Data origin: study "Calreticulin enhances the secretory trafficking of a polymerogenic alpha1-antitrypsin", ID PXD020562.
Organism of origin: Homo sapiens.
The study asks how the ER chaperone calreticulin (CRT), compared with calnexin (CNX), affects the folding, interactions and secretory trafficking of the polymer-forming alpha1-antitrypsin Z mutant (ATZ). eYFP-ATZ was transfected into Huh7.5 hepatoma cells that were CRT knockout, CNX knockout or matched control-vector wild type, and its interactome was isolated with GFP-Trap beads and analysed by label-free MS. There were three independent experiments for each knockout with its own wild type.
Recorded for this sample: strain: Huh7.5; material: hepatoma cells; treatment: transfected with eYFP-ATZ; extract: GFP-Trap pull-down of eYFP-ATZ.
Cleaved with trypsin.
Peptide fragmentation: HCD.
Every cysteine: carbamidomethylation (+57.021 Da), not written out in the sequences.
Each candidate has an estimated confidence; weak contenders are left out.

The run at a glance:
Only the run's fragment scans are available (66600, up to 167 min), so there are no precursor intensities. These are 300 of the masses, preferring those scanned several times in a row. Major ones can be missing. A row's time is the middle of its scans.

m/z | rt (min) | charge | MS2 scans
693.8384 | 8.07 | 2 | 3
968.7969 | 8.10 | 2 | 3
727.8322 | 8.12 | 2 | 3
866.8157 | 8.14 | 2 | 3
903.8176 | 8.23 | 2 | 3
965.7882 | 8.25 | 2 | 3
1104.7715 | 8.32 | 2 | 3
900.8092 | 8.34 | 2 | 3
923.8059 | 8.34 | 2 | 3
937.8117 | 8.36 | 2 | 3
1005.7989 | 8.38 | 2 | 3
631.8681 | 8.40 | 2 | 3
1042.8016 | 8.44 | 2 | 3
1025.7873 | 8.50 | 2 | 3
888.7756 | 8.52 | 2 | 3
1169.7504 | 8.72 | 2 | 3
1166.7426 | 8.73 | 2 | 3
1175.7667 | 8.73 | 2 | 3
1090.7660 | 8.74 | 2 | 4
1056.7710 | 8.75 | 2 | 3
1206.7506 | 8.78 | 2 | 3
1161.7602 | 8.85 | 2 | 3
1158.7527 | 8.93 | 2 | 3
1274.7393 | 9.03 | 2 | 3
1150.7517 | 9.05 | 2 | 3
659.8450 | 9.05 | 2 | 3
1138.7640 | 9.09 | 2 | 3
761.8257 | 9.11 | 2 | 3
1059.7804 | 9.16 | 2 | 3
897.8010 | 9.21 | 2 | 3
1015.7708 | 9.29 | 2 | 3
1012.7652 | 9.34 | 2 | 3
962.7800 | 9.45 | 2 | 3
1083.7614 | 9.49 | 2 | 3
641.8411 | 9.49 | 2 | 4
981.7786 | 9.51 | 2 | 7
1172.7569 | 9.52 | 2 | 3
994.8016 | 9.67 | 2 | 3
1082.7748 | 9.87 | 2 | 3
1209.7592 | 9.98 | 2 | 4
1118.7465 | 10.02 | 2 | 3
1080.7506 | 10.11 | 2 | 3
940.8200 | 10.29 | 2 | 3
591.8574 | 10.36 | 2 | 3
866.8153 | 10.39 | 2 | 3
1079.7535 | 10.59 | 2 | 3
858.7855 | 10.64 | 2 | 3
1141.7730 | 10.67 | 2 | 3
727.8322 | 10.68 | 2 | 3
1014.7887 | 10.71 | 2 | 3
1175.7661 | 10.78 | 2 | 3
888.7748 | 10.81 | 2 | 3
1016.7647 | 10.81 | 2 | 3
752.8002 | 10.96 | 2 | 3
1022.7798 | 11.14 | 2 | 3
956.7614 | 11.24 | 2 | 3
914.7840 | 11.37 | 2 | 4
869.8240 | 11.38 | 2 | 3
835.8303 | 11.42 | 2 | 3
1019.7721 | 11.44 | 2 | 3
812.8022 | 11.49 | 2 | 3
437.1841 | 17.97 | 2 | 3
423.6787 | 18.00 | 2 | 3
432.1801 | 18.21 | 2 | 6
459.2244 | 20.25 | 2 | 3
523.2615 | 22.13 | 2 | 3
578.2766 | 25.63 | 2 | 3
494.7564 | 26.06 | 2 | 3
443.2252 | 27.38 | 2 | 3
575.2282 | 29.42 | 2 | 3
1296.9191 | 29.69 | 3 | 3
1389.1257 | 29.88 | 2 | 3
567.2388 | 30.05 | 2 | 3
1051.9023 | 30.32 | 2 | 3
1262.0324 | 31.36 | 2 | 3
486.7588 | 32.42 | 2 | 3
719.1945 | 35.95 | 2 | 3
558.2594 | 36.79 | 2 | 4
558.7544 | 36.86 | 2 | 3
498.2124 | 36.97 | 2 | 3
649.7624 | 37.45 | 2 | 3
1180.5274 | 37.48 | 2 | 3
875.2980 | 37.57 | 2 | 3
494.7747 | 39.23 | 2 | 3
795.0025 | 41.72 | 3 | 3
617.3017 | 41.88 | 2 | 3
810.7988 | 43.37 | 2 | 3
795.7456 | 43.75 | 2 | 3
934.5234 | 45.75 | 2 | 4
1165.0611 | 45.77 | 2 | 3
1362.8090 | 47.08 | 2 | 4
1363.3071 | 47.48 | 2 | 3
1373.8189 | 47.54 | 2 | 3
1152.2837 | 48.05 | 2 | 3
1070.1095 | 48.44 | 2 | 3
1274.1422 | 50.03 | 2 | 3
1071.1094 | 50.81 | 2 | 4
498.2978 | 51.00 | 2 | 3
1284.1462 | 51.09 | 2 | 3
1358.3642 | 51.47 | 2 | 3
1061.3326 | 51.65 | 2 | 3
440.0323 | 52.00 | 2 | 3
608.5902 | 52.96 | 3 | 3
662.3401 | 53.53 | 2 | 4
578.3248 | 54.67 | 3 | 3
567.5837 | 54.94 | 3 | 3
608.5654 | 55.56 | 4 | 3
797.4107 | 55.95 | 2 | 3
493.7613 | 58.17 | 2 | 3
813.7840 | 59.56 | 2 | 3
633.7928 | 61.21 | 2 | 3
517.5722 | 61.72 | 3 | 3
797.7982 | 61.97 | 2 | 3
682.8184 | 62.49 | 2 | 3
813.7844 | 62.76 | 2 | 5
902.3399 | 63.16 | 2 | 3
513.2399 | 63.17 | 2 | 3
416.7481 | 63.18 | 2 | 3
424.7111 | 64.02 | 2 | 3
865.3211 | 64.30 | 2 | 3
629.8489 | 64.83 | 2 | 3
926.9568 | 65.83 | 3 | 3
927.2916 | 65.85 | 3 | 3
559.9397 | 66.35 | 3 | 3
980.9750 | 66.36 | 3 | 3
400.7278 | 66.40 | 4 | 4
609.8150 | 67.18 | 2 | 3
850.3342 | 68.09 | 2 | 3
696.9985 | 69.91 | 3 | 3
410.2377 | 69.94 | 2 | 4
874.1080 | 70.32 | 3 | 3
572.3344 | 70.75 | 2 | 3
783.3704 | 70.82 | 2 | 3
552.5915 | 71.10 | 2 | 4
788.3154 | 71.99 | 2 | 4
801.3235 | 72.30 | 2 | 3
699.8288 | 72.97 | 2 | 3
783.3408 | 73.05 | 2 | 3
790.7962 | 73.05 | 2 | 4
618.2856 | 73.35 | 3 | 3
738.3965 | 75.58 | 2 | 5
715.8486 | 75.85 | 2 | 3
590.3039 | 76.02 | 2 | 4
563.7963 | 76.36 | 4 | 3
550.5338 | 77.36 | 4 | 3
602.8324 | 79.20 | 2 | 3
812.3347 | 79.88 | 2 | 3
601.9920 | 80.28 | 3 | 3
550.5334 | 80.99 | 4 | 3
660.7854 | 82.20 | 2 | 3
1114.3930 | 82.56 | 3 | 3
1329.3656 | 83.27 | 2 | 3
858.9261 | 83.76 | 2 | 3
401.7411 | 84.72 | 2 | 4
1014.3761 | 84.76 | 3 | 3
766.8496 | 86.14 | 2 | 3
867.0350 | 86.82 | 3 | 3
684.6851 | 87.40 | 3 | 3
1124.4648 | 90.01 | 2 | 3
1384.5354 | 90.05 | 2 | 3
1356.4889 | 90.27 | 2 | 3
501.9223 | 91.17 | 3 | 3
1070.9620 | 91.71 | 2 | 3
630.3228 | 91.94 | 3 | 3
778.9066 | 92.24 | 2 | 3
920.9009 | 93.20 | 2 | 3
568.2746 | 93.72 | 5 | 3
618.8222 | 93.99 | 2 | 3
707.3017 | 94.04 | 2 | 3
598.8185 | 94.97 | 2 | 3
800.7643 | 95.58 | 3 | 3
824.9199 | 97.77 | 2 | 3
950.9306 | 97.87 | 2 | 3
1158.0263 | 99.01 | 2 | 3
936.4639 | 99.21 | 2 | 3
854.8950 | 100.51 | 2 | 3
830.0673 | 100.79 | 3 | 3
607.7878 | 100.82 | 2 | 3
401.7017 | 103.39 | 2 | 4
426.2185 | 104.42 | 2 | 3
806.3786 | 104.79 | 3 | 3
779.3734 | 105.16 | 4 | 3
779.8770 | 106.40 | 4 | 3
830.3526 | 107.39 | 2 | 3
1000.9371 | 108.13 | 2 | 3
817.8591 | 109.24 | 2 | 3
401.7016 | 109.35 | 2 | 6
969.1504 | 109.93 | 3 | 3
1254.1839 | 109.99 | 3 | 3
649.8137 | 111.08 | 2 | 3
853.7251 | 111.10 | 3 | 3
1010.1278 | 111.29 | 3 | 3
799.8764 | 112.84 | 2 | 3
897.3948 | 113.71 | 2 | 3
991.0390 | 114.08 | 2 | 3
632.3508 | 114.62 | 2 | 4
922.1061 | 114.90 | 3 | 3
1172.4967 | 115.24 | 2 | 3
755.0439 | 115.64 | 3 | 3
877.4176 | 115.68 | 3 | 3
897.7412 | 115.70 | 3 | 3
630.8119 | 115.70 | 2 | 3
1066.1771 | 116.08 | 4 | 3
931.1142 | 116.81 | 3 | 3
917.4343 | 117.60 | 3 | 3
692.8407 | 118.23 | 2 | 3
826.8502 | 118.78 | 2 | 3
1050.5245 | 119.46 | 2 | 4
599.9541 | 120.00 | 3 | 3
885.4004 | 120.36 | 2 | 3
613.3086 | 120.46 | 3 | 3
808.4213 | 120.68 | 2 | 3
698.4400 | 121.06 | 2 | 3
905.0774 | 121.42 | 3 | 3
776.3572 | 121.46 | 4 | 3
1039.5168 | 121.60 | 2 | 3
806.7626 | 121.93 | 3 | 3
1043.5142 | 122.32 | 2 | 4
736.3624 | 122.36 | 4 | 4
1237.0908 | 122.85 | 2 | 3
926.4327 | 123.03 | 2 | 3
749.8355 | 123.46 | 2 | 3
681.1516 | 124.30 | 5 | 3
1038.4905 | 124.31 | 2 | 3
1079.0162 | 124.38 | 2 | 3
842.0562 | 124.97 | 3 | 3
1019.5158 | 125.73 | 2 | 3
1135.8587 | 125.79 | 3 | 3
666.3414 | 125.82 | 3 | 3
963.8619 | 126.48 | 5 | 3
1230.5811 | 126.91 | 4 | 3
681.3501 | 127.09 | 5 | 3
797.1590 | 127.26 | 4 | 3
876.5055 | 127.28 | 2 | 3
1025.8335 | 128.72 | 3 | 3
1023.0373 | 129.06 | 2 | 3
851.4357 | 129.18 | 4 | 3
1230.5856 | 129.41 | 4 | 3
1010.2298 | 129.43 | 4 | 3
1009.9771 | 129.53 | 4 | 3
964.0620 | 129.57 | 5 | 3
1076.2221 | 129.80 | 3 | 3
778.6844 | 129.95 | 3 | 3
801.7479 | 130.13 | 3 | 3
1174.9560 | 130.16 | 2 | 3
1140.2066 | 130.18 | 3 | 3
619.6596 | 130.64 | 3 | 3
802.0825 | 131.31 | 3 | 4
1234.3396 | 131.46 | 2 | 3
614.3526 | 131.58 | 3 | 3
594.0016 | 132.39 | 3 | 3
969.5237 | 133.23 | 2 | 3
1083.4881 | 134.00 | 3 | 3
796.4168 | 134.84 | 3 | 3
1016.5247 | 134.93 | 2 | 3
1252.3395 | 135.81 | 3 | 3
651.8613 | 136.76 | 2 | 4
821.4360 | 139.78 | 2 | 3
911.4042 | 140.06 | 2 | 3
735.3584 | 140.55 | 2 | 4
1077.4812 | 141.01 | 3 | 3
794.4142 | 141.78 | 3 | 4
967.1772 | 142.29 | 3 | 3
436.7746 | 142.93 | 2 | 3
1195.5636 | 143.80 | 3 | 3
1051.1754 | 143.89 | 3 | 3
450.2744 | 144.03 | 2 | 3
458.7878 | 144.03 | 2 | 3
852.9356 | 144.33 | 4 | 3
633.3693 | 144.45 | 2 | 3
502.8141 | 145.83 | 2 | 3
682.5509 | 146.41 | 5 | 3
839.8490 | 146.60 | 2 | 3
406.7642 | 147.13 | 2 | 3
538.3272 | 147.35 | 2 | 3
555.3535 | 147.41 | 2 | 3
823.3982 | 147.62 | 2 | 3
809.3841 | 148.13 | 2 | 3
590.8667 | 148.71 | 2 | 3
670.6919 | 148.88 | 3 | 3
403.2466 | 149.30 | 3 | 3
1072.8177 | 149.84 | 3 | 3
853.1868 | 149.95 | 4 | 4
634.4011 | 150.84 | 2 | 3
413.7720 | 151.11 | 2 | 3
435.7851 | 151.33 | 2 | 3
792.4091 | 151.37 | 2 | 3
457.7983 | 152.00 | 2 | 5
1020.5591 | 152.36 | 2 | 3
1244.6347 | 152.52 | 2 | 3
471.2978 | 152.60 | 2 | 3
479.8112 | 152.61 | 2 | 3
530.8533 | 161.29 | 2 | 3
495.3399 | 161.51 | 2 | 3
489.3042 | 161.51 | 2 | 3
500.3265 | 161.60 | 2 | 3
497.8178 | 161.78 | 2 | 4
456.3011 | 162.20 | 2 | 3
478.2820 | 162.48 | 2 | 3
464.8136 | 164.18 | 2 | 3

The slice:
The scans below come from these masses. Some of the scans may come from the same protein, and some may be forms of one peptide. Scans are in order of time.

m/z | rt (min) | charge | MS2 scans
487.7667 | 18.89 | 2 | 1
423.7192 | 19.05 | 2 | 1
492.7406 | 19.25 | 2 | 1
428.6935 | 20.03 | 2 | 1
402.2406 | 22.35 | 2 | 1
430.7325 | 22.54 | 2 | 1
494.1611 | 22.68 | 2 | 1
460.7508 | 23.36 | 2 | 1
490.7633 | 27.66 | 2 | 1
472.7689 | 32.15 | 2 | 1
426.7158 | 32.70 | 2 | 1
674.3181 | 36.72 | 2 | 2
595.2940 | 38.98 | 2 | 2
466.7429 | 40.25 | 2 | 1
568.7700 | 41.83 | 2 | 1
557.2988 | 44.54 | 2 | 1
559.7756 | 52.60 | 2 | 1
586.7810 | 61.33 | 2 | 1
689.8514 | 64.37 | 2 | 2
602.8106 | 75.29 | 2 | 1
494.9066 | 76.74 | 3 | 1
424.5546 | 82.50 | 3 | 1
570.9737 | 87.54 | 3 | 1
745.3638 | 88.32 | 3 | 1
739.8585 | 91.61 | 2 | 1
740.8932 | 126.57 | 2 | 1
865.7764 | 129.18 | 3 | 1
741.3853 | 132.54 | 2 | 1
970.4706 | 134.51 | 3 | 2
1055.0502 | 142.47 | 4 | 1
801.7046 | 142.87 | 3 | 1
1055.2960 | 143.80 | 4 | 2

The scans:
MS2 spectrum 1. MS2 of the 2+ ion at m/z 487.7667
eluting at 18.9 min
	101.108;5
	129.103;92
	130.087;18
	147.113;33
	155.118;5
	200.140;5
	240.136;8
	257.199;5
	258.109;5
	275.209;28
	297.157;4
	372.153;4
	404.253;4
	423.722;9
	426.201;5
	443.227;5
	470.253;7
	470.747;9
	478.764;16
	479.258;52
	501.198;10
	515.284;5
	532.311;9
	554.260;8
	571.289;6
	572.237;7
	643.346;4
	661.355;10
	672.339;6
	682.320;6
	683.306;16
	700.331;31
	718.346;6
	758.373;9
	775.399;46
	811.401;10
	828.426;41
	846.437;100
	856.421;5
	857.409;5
Fragment ions:
* 101.108 = a(1)
* 129.103 = y(1)-H2O
* 130.087 = y(1)-NH3
* 147.113 = y(1)
* 200.140 = b(2)
* 257.199 = y(2)-H2O
* 258.109 = EQ internal
* 275.209 = y(2)
* 297.157 = b(3)-NH3
* 372.153 = NEQ internal
* 404.253 = y(3)
* 423.722 = y(7)++
* 426.201 = b(4)-NH3
* 443.227 = b(4)
* 478.764 = prec-H2O++
* 479.258 = prec-NH3++
* 501.198 = NEQE internal
* 515.284 = y(4)-NH3
* 532.311 = y(4)
* 554.260 = b(5)-NH3
* 571.289 = b(5)
* 643.346 = y(5)-H2O
* 661.355 = y(5)
* 672.339 = a(6)
* 682.320 = b(6)-H2O
* 683.306 = b(6)-NH3
* 700.331 = b(6)
* 758.373 = y(6)-NH3
* 775.399 = y(6)
* 811.401 = b(7)-NH3
* 828.426 = b(7)
* 846.437 = y(7)
Candidate sequences:
  KANEQEKK [0.99]

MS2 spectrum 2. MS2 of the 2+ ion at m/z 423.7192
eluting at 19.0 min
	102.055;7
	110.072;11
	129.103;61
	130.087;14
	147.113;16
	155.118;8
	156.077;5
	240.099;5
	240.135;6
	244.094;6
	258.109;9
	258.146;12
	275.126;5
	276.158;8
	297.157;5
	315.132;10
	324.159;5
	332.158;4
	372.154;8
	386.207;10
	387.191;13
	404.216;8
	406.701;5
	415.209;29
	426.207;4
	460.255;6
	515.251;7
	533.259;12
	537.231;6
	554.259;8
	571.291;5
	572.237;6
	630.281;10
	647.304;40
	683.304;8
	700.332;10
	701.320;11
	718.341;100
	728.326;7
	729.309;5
Against scan 1, the neutral mass is about 128.10 Da lighter. Shared peaks include that scan's b(5), b(6) and y(1). Moved by the same mass: scan 1's y(3) to 276.158 (y(2) here), y(4) to 404.216 (y(3) here), y(5) to 533.259 (y(4) here), y(6) to 647.304 (y(5) here), y(7) to 718.341 (y(6) here).
Fragment ions:
* 102.055 = immonium E
* 129.103 = y(1)-H2O
* 130.087 = y(1)-NH3
* 147.113 = y(1)
* 240.099 = EQ-H2O internal
* 244.094 = NE internal
* 258.109 = EQ internal
* 258.146 = y(2)-H2O
* 276.158 = y(2)
* 297.157 = b(3)-NH3
* 315.132 = ANE internal
* 324.159 = y(5)++
* 372.154 = NEQ internal
* 386.207 = y(3)-H2O
* 387.191 = y(3)-NH3
* 404.216 = y(3)
* 415.209 = prec-NH3++
* 426.207 = b(4)-NH3
* 515.251 = y(4)-H2O
* 533.259 = y(4)
* 554.259 = b(5)-NH3
* 571.291 = b(5)
* 630.281 = y(5)-NH3
* 647.304 = y(5)
* 683.304 = b(6)-NH3
* 700.332 = b(6)
* 701.320 = y(6)-NH3
* 718.341 = y(6)
Candidate sequences:
  KANEQEK [0.99]

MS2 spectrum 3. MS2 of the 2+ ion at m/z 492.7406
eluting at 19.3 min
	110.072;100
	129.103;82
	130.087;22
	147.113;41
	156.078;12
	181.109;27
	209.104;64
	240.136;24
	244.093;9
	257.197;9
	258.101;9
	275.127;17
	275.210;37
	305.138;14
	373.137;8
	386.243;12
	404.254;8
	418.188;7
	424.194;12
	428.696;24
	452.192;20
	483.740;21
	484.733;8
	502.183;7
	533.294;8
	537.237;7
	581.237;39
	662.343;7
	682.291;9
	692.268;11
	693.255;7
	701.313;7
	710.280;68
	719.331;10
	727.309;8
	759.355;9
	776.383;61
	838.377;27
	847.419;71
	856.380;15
Fragment ions:
* 110.072 = immonium H
* 129.103 = y(1)-H2O
* 130.087 = y(1)-NH3
* 147.113 = y(1)
* 181.109 = a(2)
* 209.104 = b(2)
* 244.093 = NE internal
* 257.197 = y(2)-H2O
* 275.210 = y(2)
* 305.138 = b(3)-H2O
* 373.137 = NEE internal
* 386.243 = y(3)-H2O
* 404.254 = y(3)
* 424.194 = a(4)
* 452.192 = b(4)
* 483.740 = prec-H2O++
* 502.183 = NEEE internal
* 533.294 = y(4)
* 581.237 = b(5)
* 662.343 = y(5)
* 692.268 = b(6)-H2O
* 693.255 = b(6)-NH3
* 710.280 = b(6)
* 759.355 = y(6)-NH3
* 776.383 = y(6)
* 838.377 = b(7)
* 847.419 = y(7)
Candidate sequences:
  HANEEEKK [0.99]

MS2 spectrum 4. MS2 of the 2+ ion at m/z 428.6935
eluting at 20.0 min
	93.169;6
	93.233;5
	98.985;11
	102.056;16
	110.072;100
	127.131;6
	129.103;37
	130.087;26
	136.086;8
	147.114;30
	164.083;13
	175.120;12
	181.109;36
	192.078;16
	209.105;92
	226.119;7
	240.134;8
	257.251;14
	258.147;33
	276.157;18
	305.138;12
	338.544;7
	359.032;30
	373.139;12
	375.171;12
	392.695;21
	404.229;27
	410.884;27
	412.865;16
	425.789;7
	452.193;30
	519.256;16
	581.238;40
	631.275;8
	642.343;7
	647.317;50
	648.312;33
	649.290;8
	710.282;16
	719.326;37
Relative to scan 3, the neutral mass is about 128.09 Da lighter. Shared peaks include scan 3's b(2), b(4), b(5), b(6) and y(1). Shifted by that mass: that scan's y(3) to 276.157 (y(2) here), y(7) to 719.326 (y(6) here).
Fragment ions:
* 102.056 = immonium E
* 110.072 = immonium H
* 129.103 = y(1)-H2O
* 130.087 = y(1)-NH3
* 147.114 = y(1)
* 181.109 = a(2)
* 209.105 = b(2)
* 258.147 = y(2)-H2O
* 276.157 = y(2)
* 305.138 = b(3)-H2O
* 373.139 = NEE internal
* 452.193 = b(4)
* 581.238 = b(5)
* 710.282 = b(6)
* 719.326 = y(6)
Candidate sequences:
  HANEEEK [0.98]

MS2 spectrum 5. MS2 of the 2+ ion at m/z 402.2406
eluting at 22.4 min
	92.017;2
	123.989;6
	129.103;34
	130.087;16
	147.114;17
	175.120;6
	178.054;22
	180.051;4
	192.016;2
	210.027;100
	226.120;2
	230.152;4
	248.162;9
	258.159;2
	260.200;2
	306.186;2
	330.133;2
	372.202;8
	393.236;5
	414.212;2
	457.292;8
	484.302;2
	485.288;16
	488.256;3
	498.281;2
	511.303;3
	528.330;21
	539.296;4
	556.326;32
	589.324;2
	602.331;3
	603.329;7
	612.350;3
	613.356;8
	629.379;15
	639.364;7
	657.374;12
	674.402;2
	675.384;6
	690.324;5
Fragment ions:
* 129.103 = y(1)-H2O
* 130.087 = y(1)-NH3
* 147.114 = y(1)
* 230.152 = y(2)-H2O
* 248.162 = y(2)
* 372.202 = b(3)
* 393.236 = prec-H2O++
* 457.292 = a(4)
* 485.288 = b(4)
* 528.330 = a(5)
* 539.296 = b(5)-NH3
* 556.326 = b(5)
* 629.379 = a(6)
* 639.364 = b(6)-H2O
* 657.374 = b(6)
Candidate sequences:
  RQSLATK [0.95]

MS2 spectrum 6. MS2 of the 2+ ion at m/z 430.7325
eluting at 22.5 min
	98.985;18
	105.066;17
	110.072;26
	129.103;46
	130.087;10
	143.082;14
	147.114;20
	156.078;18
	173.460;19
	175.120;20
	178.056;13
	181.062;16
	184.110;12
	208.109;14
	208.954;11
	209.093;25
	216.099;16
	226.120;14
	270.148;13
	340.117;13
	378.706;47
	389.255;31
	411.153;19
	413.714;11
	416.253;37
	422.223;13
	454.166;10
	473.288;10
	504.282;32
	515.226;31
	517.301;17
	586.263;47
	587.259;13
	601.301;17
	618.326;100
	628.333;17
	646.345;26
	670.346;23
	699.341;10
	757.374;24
Fragment ions:
* 175.120 = y(1)
* 226.120 = b(2)-NH3
* 389.255 = y(3)
* 422.223 = prec-NH3++
* 504.282 = y(4)
* 601.301 = y(5)-NH3
* 618.326 = y(5)
Candidate sequences:
  NKNDLTR [0.95]

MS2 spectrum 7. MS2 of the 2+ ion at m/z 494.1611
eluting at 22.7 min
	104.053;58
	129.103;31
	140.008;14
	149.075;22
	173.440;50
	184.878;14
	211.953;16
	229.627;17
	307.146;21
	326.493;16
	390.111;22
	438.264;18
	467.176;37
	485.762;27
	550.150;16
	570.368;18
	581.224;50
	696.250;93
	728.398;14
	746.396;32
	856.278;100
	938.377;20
Fragment ions:
* 104.053 = immonium M
* 129.103 = y(1)-H2O
* 307.146 = y(2)
* 390.111 = CDN internal
* 467.176 = y(3)
* 581.224 = y(4)
* 696.250 = y(5)
* 856.278 = y(6)
Candidate sequences:
  MCDNCCK [0.99]

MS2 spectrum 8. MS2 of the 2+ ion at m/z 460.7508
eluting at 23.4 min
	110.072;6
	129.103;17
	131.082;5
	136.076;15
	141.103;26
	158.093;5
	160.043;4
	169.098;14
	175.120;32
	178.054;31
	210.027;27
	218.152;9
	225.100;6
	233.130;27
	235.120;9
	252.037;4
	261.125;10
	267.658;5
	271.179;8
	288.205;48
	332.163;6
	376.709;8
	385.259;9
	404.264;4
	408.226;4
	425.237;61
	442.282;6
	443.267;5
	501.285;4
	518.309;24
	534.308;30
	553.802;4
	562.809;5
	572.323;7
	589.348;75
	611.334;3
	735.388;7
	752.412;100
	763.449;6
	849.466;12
Fragment ions:
* 136.076 = immonium Y
* 141.103 = a(2)
* 158.093 = y(1)-NH3
* 169.098 = b(2)
* 175.120 = y(1)
* 233.130 = PY-CO internal
* 261.125 = PY internal
* 332.163 = b(3)
* 376.709 = y(6)++
* 404.264 = y(3)
* 425.237 = y(7)++
* 501.285 = y(4)-NH3
* 518.309 = y(4)
* 572.323 = y(5)-NH3
* 589.348 = y(5)
* 735.388 = y(6)-NH3
* 752.412 = y(6)
* 849.466 = y(7)
Candidate sequences:
  APYANTKR [0.99]

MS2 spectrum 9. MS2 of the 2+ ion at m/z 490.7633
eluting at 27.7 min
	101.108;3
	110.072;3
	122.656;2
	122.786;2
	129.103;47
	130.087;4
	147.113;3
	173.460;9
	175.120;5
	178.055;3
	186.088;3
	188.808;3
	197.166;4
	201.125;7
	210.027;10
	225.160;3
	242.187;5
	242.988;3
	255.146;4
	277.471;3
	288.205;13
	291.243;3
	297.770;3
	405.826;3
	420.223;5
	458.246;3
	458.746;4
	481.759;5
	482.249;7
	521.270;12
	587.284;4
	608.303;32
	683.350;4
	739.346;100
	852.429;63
Fragment ions:
* 101.108 = a(1)
* 175.120 = y(1)
* 225.160 = b(2)-NH3
* 242.187 = b(2)
* 420.223 = y(4)
* 481.759 = prec-H2O++
* 482.249 = prec-NH3++
* 521.270 = y(5)
* 608.303 = y(6)
* 739.346 = y(7)
* 852.429 = y(8)
Candidate sequences:
  KLMSTGTSR [0.99]

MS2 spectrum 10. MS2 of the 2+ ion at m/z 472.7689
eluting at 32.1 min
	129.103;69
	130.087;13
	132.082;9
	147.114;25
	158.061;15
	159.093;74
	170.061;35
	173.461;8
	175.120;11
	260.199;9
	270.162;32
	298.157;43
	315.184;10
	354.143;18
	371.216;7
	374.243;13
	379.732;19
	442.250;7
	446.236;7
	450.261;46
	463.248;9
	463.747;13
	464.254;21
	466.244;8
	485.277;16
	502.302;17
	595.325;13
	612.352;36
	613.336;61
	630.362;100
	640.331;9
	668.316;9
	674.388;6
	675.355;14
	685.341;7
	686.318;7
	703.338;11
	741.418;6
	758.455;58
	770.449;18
Fragment ions:
* 129.103 = y(1)-H2O
* 130.087 = y(1)-NH3
* 147.114 = y(1)
* 159.093 = immonium W
* 260.199 = y(2)
* 298.157 = b(2)-NH3
* 315.184 = b(2)
* 371.216 = y(6)-NH3++
* 374.243 = y(3)
* 379.732 = y(6)++
* 464.254 = prec-NH3++
* 485.277 = y(4)-NH3
* 502.302 = y(4)
* 613.336 = y(5)-NH3
* 630.362 = y(5)
* 668.316 = b(5)-NH3
* 685.341 = b(5)
* 758.455 = y(6)
Candidate sequences:
  WKQQNLK [0.99]

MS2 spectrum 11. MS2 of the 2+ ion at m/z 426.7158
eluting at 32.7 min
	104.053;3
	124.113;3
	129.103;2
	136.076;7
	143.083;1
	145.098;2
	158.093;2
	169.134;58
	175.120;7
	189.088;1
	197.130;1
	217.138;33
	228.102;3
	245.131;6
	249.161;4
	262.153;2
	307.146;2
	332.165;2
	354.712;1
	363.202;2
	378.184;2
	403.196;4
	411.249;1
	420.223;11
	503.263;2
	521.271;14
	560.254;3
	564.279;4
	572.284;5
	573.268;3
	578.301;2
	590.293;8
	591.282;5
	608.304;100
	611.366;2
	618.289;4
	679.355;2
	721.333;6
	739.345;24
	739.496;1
Relative to scan 9, the neutral mass is about 128.10 Da lighter. Recurring here: that scan's y(1), y(4), y(5), y(6) and y(7).
Fragment ions:
* 104.053 = immonium M
* 158.093 = y(1)-NH3
* 175.120 = y(1)
* 189.088 = ST internal
* 217.138 = a(2)
* 245.131 = b(2)
* 262.153 = y(2)
* 332.165 = b(3)
* 363.202 = y(3)
* 403.196 = y(4)-NH3
* 420.223 = y(4)
* 503.263 = y(5)-H2O
* 521.271 = y(5)
* 573.268 = b(6)-H2O
* 590.293 = y(6)-H2O
* 591.282 = b(6)
* 608.304 = y(6)
* 721.333 = y(7)-H2O
* 739.345 = y(7)
Candidate sequences:
  LMSTGTSR [0.99]

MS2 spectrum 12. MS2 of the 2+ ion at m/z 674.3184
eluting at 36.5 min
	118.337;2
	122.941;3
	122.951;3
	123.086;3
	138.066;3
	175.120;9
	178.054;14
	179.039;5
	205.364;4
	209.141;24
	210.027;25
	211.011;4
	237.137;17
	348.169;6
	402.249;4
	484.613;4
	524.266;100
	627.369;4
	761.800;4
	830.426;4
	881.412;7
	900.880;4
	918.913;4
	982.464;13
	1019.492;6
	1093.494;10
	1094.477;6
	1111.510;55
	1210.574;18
Fragment ions:
* 175.120 = y(1)
* 209.141 = a(2)
* 237.137 = b(2)
* 348.169 = b(3)-H2O
* 402.249 = y(3)
* 881.412 = y(7)
* 982.464 = y(8)
* 1093.494 = y(9)-H2O
* 1094.477 = y(9)-NH3
* 1111.510 = y(9)
* 1210.574 = y(10)
Candidate sequences:
  HVETNSYDVQR [0.99]

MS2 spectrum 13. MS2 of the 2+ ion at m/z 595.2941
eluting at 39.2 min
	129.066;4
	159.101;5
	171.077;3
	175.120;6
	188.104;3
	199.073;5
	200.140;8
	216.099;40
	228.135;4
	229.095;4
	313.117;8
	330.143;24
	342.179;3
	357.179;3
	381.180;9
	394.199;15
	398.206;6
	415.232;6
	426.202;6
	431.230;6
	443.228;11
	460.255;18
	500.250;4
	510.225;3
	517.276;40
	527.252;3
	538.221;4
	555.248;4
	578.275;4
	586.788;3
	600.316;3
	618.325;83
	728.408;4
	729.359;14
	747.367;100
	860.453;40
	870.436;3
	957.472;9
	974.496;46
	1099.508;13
Fragment ions:
* 175.120 = y(1)
* 188.104 = a(2)
* 199.073 = b(2)-NH3
* 200.140 = NL-CO internal
* 216.099 = b(2)
* 228.135 = NL internal
* 229.095 = NN internal
* 313.117 = b(3)-NH3
* 330.143 = b(3)
* 342.179 = NNL internal
* 357.179 = NLE internal
* 415.232 = a(4)
* 426.202 = b(4)-NH3
* 443.228 = b(4)
* 460.255 = y(4)
* 500.250 = y(5)-NH3
* 517.276 = y(5)
* 555.248 = b(5)-NH3
* 586.788 = prec-NH3++
* 600.316 = y(6)-H2O
* 618.325 = y(6)
* 729.359 = y(7)-H2O
* 747.367 = y(7)
* 860.453 = y(8)
* 957.472 = y(9)-NH3
* 974.496 = y(9)
Candidate sequences:
  TNNLETGPSTR [0.99]

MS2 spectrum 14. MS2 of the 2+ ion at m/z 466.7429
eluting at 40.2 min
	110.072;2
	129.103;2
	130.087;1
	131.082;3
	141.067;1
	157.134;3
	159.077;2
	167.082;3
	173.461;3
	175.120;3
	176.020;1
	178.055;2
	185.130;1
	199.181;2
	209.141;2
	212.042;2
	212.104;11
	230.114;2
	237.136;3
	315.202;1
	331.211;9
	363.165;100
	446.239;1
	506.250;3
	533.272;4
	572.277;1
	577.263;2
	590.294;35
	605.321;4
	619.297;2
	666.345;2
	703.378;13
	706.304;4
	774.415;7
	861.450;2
Fragment ions:
* 131.082 = a(2)
* 141.067 = b(2)-H2O
* 159.077 = b(2)
* 175.120 = y(1)
* 212.104 = b(3)-H2O
* 230.114 = b(3)
* 331.211 = y(3)
* 446.239 = y(4)
* 533.272 = y(5)
* 572.277 = y(6)-H2O
* 590.294 = y(6)
* 703.378 = y(7)
* 774.415 = y(8)
* 861.450 = y(9)
Candidate sequences:
  ASALGSDGVR [0.99]

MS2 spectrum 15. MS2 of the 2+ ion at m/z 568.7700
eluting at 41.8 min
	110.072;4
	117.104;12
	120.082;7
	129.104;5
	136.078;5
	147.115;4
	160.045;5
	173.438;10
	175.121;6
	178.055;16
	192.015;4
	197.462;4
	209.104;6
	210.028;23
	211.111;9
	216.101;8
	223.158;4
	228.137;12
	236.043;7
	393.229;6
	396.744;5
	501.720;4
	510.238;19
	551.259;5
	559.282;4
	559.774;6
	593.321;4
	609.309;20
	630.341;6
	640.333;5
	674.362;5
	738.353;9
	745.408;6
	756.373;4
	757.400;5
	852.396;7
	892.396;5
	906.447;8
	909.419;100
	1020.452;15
Fragment ions:
* 120.082 = immonium F
* 175.121 = y(1)
* 211.111 = b(2)-NH3
* 228.137 = b(2)
* 393.229 = y(3)
* 510.238 = b(5)-H2O
* 559.774 = prec-H2O++
* 609.309 = y(5)
* 738.353 = y(6)
* 852.396 = y(7)
* 892.396 = y(8)-NH3
* 909.419 = y(8)
* 1020.452 = y(9)-NH3
Candidate sequences:
  VQGNESEAFR [0.99]

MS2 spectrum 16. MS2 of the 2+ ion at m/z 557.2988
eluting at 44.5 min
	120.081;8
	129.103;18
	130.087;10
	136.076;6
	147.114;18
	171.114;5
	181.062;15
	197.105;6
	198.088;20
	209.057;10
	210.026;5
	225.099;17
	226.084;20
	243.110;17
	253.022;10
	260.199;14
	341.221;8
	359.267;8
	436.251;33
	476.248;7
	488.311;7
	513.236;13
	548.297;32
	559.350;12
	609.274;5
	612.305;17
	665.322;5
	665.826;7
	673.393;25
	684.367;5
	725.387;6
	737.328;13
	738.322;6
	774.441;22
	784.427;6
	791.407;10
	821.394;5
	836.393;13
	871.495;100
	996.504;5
Fragment ions:
* 129.103 = y(1)-H2O
* 130.087 = y(1)-NH3
* 147.114 = y(1)
* 225.099 = b(2)-H2O
* 226.084 = b(2)-NH3
* 243.110 = b(2)
* 260.199 = y(2)
* 359.267 = y(3)
* 436.251 = y(8)++
* 488.311 = y(4)
* 513.236 = PTNAE internal
* 548.297 = prec-H2O++
* 559.350 = y(5)
* 612.305 = PTNAEV internal
* 673.393 = y(6)
* 737.328 = b(7)-H2O
* 774.441 = y(7)
* 836.393 = b(8)-H2O
* 871.495 = y(8)
Candidate sequences:
  QNPTNAEVLK [0.99]

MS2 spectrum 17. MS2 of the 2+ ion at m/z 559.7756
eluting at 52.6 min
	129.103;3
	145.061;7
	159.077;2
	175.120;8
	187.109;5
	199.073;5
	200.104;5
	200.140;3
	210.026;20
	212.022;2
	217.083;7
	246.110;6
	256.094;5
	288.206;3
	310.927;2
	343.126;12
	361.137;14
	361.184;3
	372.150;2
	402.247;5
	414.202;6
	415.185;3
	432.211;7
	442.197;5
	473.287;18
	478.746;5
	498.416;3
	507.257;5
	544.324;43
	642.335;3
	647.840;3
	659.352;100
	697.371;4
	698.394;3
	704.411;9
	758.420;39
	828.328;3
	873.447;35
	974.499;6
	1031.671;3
Fragment ions:
* 145.061 = b(2)
* 159.077 = GT internal
* 175.120 = y(1)
* 199.073 = TD-H2O internal
* 217.083 = TD internal
* 246.110 = b(3)
* 288.206 = y(2)
* 343.126 = b(4)-H2O
* 361.137 = b(4)
* 402.247 = y(3)
* 442.197 = b(5)-H2O
* 473.287 = y(4)
* 478.746 = y(9)-H2O++
* 507.257 = y(10)-H2O++
* 544.324 = y(5)
* 659.352 = y(6)
* 758.420 = y(7)
* 873.447 = y(8)
* 974.499 = y(9)
Candidate sequences:
  SGTDVDAANLR [0.99]

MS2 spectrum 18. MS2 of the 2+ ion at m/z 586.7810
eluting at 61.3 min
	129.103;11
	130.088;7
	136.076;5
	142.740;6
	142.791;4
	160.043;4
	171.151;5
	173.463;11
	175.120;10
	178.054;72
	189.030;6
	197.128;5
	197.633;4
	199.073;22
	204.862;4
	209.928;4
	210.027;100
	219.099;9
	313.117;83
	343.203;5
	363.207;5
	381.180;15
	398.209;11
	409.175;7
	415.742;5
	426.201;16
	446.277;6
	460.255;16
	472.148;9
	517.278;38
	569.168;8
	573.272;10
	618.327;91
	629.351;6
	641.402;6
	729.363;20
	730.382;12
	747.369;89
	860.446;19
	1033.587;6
Relative to scan 13, the neutral mass is about 17.03 Da lighter. Recurring here: scan 13's y(1), y(4), y(5), y(6), y(7) and y(8). Shifted by that mass: scan 13's b(2) to 199.073, b(3) to 313.117, b(4) to 426.201.
Fragment ions:
* 175.120 = y(1)
* 199.073 = b(2)
* 313.117 = b(3)
* 398.209 = a(4)
* 409.175 = b(4)-NH3
* 426.201 = b(4)
* 460.255 = y(4)
* 517.278 = y(5)
* 618.327 = y(6)
* 729.363 = y(7)-H2O
* 747.369 = y(7)
* 860.446 = y(8)
Candidate sequences:
  TN(-17.03)NLETGPSTR [0.60]
  TNN(-17.03)LETGPSTR [0.10]
The fragments leave the site open.

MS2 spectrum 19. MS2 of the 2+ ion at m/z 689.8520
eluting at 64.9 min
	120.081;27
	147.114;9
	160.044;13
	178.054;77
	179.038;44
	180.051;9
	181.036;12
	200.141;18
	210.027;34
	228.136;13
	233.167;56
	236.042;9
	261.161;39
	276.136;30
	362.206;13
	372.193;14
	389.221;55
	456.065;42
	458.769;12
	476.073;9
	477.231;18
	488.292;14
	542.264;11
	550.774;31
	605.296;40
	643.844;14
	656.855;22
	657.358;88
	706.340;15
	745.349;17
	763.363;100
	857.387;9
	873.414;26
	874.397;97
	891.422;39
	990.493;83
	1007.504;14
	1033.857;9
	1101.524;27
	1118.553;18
Fragment ions:
* 120.081 = immonium F
* 147.114 = y(1)
* 200.141 = QV-CO internal
* 228.136 = QV internal
* 233.167 = a(2)
* 261.161 = b(2)
* 276.136 = FQ internal
* 362.206 = y(3)
* 372.193 = b(3)-NH3
* 389.221 = b(3)
* 477.231 = y(4)
* 488.292 = b(4)
* 550.774 = y(11)-H2O++
* 605.296 = y(6)
* 706.340 = y(7)
* 745.349 = y(8)-H2O
* 763.363 = y(8)
* 873.414 = y(9)-H2O
* 874.397 = y(9)-NH3
* 891.422 = y(9)
* 990.493 = y(10)
* 1101.524 = y(11)-NH3
* 1118.553 = y(11)
Candidate sequences:
  LFQVQGTGAN(+0.98)NTK [0.98]

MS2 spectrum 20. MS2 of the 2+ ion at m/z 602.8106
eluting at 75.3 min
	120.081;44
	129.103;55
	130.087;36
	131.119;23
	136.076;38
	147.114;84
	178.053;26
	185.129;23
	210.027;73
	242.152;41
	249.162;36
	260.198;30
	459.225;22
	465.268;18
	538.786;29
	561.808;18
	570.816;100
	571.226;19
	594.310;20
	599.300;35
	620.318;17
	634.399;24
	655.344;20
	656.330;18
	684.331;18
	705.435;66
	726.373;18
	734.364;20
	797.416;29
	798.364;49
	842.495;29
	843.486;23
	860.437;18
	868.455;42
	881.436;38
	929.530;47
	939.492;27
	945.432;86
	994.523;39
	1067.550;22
Fragment ions:
* 120.081 = immonium F
* 129.103 = y(1)-H2O
* 130.087 = y(1)-NH3
* 147.114 = y(1)
* 260.198 = y(2)
* 465.268 = y(8)++
* 538.786 = y(9)++
* 570.816 = prec-CH4SO++
* 594.310 = prec-NH3++
* 620.318 = b(7)-CH4SO
* 634.399 = y(5)
* 705.435 = y(6)
* 734.364 = b(8)-CH4SO
* 798.364 = b(8)
* 842.495 = y(7)
* 881.436 = b(9)-CH4SO
* 929.530 = y(8)
* 945.432 = b(9)
* 994.523 = b(10)-CH4SO
Candidate sequences:
  GAM(+15.99)SHALNFIK [0.99]

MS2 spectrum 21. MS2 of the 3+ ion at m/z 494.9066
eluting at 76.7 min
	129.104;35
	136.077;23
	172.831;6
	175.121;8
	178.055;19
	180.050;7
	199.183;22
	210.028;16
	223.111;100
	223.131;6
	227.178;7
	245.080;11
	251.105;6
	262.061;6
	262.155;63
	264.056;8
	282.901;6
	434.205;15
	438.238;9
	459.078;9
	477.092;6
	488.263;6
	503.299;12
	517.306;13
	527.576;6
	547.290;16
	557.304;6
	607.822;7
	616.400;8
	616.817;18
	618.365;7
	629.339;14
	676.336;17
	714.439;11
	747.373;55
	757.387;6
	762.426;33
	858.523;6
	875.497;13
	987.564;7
Fragment ions:
* 136.077 = immonium Y
* 175.121 = y(1)
* 223.111 = a(2)
* 245.080 = ED internal
* 251.105 = b(2)
* 262.155 = y(2)
* 434.205 = y(4)
* 438.238 = y(8)++
* 547.290 = y(5)
* 616.817 = y(11)++
* 676.336 = y(6)
* 747.373 = y(7)
Candidate sequences:
  SYEDLKAELGN(+0.98)SR [0.99]

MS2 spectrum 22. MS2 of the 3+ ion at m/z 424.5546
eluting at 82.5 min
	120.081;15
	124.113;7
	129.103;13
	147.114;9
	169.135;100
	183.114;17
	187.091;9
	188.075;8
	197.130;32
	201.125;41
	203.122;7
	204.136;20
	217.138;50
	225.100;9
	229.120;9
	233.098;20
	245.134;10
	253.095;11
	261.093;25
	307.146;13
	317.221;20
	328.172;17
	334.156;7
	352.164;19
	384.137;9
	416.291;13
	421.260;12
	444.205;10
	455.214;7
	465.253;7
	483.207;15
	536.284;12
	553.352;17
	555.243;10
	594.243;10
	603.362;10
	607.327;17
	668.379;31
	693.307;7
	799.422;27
Fragment ions:
* 129.103 = y(1)-H2O
* 147.114 = y(1)
* 204.136 = y(2)
* 217.138 = a(2)
* 245.134 = b(2)
* 317.221 = y(3)
* 352.164 = N(+0.98)HV internal
* 384.137 = MN(+0.98)H internal
* 416.291 = y(4)
* 465.253 = N(+0.98)HVL internal
* 483.207 = VMN(+0.98)H internal
* 553.352 = y(5)
* 668.379 = y(6)
* 799.422 = y(7)
Candidate sequences:
  LMEVMN(+0.98)HVLGK [0.99]

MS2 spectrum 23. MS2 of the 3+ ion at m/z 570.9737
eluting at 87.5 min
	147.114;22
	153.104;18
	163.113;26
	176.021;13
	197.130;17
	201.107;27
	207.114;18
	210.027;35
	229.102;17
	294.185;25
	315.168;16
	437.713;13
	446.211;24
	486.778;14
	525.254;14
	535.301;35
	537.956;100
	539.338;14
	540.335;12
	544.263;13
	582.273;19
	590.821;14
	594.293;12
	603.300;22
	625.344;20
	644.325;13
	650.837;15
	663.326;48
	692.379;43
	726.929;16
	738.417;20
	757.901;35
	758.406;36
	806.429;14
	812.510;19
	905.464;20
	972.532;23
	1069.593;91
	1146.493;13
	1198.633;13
Fragment ions:
* 147.114 = y(1)
* 197.130 = b(2)
* 201.107 = PM-CO internal
* 229.102 = PM internal
* 294.185 = y(2)
* 315.168 = GKE internal
* 446.211 = MGKE internal
* 486.778 = y(8)++
* 535.301 = y(9)++
* 537.956 = y(14)+++
* 590.821 = y(10)-H2O++
* 625.344 = y(5)
* 644.325 = b(12)-NH3++
* 692.379 = y(12)++
* 738.417 = y(6)
* 757.901 = y(13)++
* 758.406 = y(13)++ isotope
* 806.429 = y(14)++
* 972.532 = y(8)
* 1069.593 = y(9)
* 1198.633 = y(10)
Candidate sequences:
  VPMGKEPPHLMSIFK [0.99]

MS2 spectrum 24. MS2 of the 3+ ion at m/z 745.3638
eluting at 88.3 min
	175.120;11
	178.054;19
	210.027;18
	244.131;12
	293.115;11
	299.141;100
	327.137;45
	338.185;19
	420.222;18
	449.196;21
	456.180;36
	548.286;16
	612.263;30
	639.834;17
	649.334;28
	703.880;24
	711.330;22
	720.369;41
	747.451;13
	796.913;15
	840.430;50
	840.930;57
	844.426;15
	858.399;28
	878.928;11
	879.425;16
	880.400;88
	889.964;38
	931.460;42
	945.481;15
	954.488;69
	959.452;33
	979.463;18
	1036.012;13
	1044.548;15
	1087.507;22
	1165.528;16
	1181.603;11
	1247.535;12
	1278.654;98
Fragment ions:
* 175.120 = y(1)
* 244.131 = DK internal
* 293.115 = YE internal
* 299.141 = a(2)
* 327.137 = b(2)
* 338.185 = y(2)
* 456.180 = b(3)
* 639.834 = y(10)++
* 703.880 = y(11)++
* 796.913 = y(13)++
* 840.430 = y(14)++
* 840.930 = y(14)++ isotope
* 844.426 = y(6)
* 889.964 = y(15)++
* 931.460 = y(7)
* 945.481 = y(16)-H2O++
* 954.488 = y(16)++
* 1036.012 = y(17)++
* 1044.548 = y(8)
* 1181.603 = y(9)
* 1278.654 = y(10)
Candidate sequences:
  YYEVSADKPHLSYLTEYR [0.99]

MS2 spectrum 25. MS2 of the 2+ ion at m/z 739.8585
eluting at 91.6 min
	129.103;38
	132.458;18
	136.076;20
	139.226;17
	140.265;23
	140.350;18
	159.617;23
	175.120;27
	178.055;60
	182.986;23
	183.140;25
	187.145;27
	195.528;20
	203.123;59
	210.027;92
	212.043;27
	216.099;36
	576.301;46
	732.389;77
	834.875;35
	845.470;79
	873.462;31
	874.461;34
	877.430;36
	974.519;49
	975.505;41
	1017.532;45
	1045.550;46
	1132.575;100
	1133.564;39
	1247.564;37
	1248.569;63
Fragment ions:
* 175.120 = y(1)
* 216.099 = b(3)
* 576.301 = y(5)
* 732.389 = y(7)
* 845.470 = y(8)
* 974.519 = y(9)
* 1045.550 = y(10)
* 1132.575 = y(11)
Candidate sequences:
  AGSMSAELGVGCALR [0.99]

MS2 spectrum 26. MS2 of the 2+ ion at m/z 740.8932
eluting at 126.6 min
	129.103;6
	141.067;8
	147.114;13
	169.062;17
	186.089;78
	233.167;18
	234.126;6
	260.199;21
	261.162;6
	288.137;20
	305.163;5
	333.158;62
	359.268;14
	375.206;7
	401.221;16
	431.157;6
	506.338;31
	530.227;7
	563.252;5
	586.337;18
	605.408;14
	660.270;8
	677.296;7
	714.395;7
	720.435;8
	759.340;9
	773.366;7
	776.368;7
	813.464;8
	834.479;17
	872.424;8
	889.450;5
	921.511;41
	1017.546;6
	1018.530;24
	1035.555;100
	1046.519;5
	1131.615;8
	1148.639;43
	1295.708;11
Fragment ions:
* 129.103 = y(1)-H2O
* 147.114 = y(1)
* 169.062 = b(2)-NH3
* 186.089 = b(2)
* 233.167 = FL-CO internal
* 260.199 = y(2)
* 261.162 = FL internal
* 305.163 = a(3)
* 333.158 = b(3)
* 359.268 = y(3)
* 375.206 = NFL internal
* 431.157 = NSND internal
* 506.338 = y(4)
* 605.408 = y(5)
* 720.435 = y(6)
* 834.479 = y(7)
* 921.511 = y(8)
* 1017.546 = y(9)-H2O
* 1018.530 = y(9)-NH3
* 1035.555 = y(9)
* 1131.615 = y(10)-NH3
* 1148.639 = y(10)
* 1295.708 = y(11)
Candidate sequences:
  ANFLNSNDVFVLK [0.99]

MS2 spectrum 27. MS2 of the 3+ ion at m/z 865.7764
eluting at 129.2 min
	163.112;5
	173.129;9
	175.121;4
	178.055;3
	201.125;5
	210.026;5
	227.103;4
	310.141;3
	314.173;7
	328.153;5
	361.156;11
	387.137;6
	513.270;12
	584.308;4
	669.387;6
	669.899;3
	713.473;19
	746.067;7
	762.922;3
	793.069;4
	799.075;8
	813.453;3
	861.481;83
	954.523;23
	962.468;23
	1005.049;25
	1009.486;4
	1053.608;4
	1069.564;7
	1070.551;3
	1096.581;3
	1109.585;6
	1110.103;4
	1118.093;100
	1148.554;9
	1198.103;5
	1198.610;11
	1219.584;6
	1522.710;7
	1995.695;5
Fragment ions:
* 173.129 = a(2)
* 175.121 = y(1)
* 201.125 = b(2)
* 227.103 = PE internal
* 310.141 = PET-H2O internal
* 328.153 = PET internal
* 361.156 = b(3)
* 387.137 = CPE internal
* 669.387 = y(13)++
* 713.473 = y(7)
* 799.075 = y(21)+++
* 861.481 = y(16)++
* 954.523 = y(17)++
* 1005.049 = y(18)++
* 1053.608 = y(10)
* 1069.564 = y(19)++
* 1109.585 = y(20)-NH3++
* 1118.093 = y(20)++
* 1198.103 = y(21)++
* 1198.610 = y(21)++ isotope
Candidate sequences:
  SLCPETWPTWAGRPQDGVAVLVR [0.90]

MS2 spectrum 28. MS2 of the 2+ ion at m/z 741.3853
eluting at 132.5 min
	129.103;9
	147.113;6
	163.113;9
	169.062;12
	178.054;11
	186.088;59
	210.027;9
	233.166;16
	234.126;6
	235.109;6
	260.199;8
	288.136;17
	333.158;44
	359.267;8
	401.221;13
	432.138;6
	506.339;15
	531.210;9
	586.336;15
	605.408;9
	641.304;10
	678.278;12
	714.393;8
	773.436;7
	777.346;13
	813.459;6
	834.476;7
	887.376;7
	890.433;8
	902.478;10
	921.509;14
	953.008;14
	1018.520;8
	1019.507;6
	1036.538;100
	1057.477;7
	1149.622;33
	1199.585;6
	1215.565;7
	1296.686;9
Compared with scan 26, this peptide measures about 0.98 Da heavier. Recurring here: scan 26's b(3), y(1), y(2), y(3), y(4), y(5), y(7) and y(8). Shifted by that mass: that scan's y(9) to 1036.538, y(10) to 1149.622, y(11) to 1296.686.
Fragment ions:
* 129.103 = y(1)-H2O
* 147.113 = y(1)
* 169.062 = b(2)-NH3
* 186.088 = b(2)
* 260.199 = y(2)
* 333.158 = b(3)
* 359.267 = y(3)
* 432.138 = N(+0.98)SND internal
* 506.339 = y(4)
* 605.408 = y(5)
* 834.476 = y(7)
* 921.509 = y(8)
* 1018.520 = y(9)-H2O
* 1019.507 = y(9)-NH3
* 1036.538 = y(9)
* 1149.622 = y(10)
* 1296.686 = y(11)
Candidate sequences:
  ANFLN(+0.98)SNDVFVLK [0.99]

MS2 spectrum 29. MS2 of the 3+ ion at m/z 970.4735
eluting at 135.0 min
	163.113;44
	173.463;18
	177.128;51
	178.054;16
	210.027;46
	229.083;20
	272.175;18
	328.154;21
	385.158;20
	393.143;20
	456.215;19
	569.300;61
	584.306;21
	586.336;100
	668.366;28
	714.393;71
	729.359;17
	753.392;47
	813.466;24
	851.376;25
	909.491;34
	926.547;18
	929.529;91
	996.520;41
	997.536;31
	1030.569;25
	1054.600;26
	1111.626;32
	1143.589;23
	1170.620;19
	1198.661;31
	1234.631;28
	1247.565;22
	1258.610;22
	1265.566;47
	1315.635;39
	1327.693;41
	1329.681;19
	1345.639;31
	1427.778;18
Fragment ions:
* 272.175 = y(2)
* 729.359 = b(12)++
* 929.529 = y(9)
* 1030.569 = y(10)
* 1234.631 = y(12)
Candidate sequences:
  KEEHLSIEDFTQAFGM(+15.99)TPAAFSALPR [0.60]

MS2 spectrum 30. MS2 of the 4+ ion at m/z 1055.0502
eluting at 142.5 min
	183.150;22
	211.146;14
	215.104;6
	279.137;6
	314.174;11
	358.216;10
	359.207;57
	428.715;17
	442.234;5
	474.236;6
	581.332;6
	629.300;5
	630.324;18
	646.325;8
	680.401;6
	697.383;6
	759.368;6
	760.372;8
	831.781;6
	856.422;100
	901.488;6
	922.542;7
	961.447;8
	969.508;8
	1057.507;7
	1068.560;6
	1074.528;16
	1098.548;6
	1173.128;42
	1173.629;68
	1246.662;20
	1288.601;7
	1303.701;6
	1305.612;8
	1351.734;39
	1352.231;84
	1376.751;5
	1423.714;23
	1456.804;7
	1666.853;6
Fragment ions:
* 183.150 = PL-CO internal
* 211.146 = PL internal
* 215.104 = b(2)
* 314.174 = b(3)
* 358.216 = PIF internal
* 359.207 = y(3)
* 428.715 = y(8)++
* 474.236 = y(4)
* 581.332 = PLEQL internal
* 629.300 = b(6)-NH3
* 630.324 = y(6)
* 646.325 = b(6)
* 680.401 = PLEQLV internal
* 759.368 = y(7)
* 760.372 = b(7)
* 856.422 = y(8)
* 901.488 = y(24)+++
* 961.447 = b(9)
* 969.508 = y(9)
* 1057.507 = b(10)-NH3
* 1074.528 = b(10)
* 1098.548 = y(10)
* 1173.128 = y(21)++
* 1173.629 = y(21)++ isotope
* 1246.662 = y(22)++
* 1288.601 = b(13)-NH3
* 1305.612 = b(13)
* 1351.734 = y(24)++
* 1352.231 = y(24)++ isotope
* 1423.714 = y(13)
* 1456.804 = y(26)++
Candidate sequences:
  VDVFNANSNLSSGPLPIFPLEQLVNKPVEELPEGVDPSR [0.90]

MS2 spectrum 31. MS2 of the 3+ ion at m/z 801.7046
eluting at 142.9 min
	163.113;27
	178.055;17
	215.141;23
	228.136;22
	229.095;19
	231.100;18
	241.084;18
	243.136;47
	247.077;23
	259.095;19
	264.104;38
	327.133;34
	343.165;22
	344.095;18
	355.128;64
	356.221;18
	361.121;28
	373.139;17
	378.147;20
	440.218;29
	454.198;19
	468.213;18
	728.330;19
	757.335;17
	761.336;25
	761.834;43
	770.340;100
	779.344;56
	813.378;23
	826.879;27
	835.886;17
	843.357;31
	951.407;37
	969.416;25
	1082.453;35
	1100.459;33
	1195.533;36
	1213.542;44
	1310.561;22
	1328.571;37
Fragment ions:
* 215.141 = TL internal
* 228.136 = NL internal
* 229.095 = NN internal
* 231.100 = a(2)
* 241.084 = b(2)-H2O
* 243.136 = LE internal
* 247.077 = y(2)-NH3
* 259.095 = b(2)
* 264.104 = y(2)
* 355.128 = b(3)-H2O
* 356.221 = LLE internal
* 361.121 = y(3)-NH3
* 373.139 = b(3)
* 378.147 = y(3)
* 468.213 = b(4)-H2O
* 770.340 = b(13)-H2O++
* 779.344 = b(13)++
* 826.879 = b(14)-H2O++
* 835.886 = b(14)++
* 951.407 = b(8)-H2O
* 969.416 = b(8)
* 1082.453 = b(9)-H2O
* 1100.459 = b(9)
* 1195.533 = b(10)-H2O
* 1213.542 = b(10)
* 1310.561 = b(11)-H2O
* 1328.571 = b(11)
Candidate sequences:
  EENLSMHQMLDQTLLELNNM [0.99]

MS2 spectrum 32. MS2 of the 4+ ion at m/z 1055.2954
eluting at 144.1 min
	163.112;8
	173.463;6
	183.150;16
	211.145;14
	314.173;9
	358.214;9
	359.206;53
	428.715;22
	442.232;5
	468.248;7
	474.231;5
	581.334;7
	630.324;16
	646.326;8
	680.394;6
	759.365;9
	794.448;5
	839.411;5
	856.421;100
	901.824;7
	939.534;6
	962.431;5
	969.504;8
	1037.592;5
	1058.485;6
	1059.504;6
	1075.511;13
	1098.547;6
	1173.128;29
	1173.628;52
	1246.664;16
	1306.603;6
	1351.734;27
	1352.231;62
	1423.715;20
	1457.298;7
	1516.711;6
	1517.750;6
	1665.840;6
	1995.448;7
Fragment ions:
* 183.150 = PL-CO internal
* 211.145 = PL internal
* 314.173 = b(3)
* 358.214 = PIF internal
* 359.206 = y(3)
* 428.715 = y(8)++
* 468.248 = PLEQ internal
* 474.231 = y(4)
* 581.334 = PLEQL internal
* 630.324 = y(6)
* 646.326 = b(6)
* 759.365 = y(7)
* 856.421 = y(8)
* 962.431 = b(9)
* 969.504 = y(9)
* 1058.485 = b(10)-NH3
* 1075.511 = b(10)
* 1098.547 = y(10)
* 1173.128 = y(21)++
* 1173.628 = y(21)++ isotope
* 1246.664 = y(22)++
* 1306.603 = b(13)
* 1351.734 = y(24)++
* 1352.231 = y(24)++ isotope
* 1423.715 = y(13)
* 1665.840 = y(15)
Candidate sequences:
  VDVFNAN(+0.98)SNLSSGPLPIFPLEQLVNKPVEELPEGVDPSR [0.45]
  VDVFNANSN(+0.98)LSSGPLPIFPLEQLVNKPVEELPEGVDPSR [0.30]
  VDVFN(+0.98)ANSNLSSGPLPIFPLEQLVNKPVEELPEGVDPSR [0.10]
The fragments leave the site open.

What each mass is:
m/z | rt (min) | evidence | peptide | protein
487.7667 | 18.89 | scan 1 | KANEQEKK | VIL1
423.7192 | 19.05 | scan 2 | KANEQEK | VIL1
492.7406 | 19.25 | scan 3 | HANEEEKK | VIL1
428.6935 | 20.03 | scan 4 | HANEEEK | VIL1
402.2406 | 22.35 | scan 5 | RQSLATK | MYO1C
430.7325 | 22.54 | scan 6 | NKNDLTR | CASP3
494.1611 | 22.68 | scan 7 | MCDNCCK | RECQL
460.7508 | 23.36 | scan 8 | APYANTKR | VIL1
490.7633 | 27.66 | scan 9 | KLMSTGTSR | CORO2A
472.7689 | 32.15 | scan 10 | WKQQNLK | VIL1
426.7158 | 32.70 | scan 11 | LMSTGTSR | CORO2A
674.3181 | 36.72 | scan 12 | HVETNSYDVQR | VIL1
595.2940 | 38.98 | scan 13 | TNNLETGPSTR | VIL1
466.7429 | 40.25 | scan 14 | ASALGSDGVR | a variant or close relative of MYO1C
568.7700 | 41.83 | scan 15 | VQGNESEAFR | VIL1
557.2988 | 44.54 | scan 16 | QNPTNAEVLK | MYL6 (or a close relative)
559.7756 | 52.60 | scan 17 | SGTDVDAANLR | CASP3
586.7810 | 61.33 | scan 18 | TN(-17.03)NLETGPSTR (uncertain) | VIL1, if the peptide is right
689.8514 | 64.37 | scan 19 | LFQVQGTGAN(+0.98)NTK | VIL1
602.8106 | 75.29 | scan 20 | GAM(+15.99)SHALNFIK | VIL1
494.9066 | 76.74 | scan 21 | SYEDLKAELGN(+0.98)SR | VIL1
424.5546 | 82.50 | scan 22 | LMEVMN(+0.98)HVLGK | VIL1
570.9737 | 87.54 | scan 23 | VPMGKEPPHLMSIFK | VIL1
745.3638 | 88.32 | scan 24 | YYEVSADKPHLSYLTEYR | CORO2A
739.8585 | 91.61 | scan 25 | AGSMSAELGVGCALR | PLPBP
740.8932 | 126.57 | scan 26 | ANFLNSNDVFVLK | VIL1
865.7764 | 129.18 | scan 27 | SLCPETWPTWAGRPQDGVAVLVR | MYO1C
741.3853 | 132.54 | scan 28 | ANFLN(+0.98)SNDVFVLK | VIL1
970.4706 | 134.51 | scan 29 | KEEHLSIEDFTQAFGM(+15.99)TPAAFSALPR (uncertain) | VIL1, if the peptide is right
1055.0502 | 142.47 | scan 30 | VDVFNANSNLSSGPLPIFPLEQLVNKPVEELPEGVDPSR | VIL1
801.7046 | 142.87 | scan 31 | EENLSMHQMLDQTLLELNNM | TPM1 (or a close relative)
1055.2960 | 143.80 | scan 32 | VDVFNAN(+0.98)SNLSSGPLPIFPLEQLVNKPVEELPEGVDPSR (site uncertain) | VIL1

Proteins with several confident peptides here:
- Scans 1, 2, 3, 4, 8, 10, 12, 13, 15, 19, 20, 21, 22, 23, 26, 28, 30 and 32: 16 peptides of Villin-1 (VIL1, P09327). These scans cover residues 99-108, 128-138, 222-232, 302-320, 479-493, 506-529, 537-549, 602-609, 665-672, 724-736, 750-788 and 815-821 of its 827 residues. Scans 18 and 29 may belong here too.
- Scans 5, 14 and 27: 3 peptides of Unconventional myosin-Ic (MYO1C, O00159) or of its close relatives.
- Scans 6 and 17: 2 peptides of Caspase-3 (CASP3, P42574). These scans cover residues 65-75 and 87-93 of its 277 residues.
- Scans 9, 11 and 24: 3 peptides of Coronin-2A (CORO2A, Q92828). These scans cover residues 236-244 and 297-314 of its 525 residues.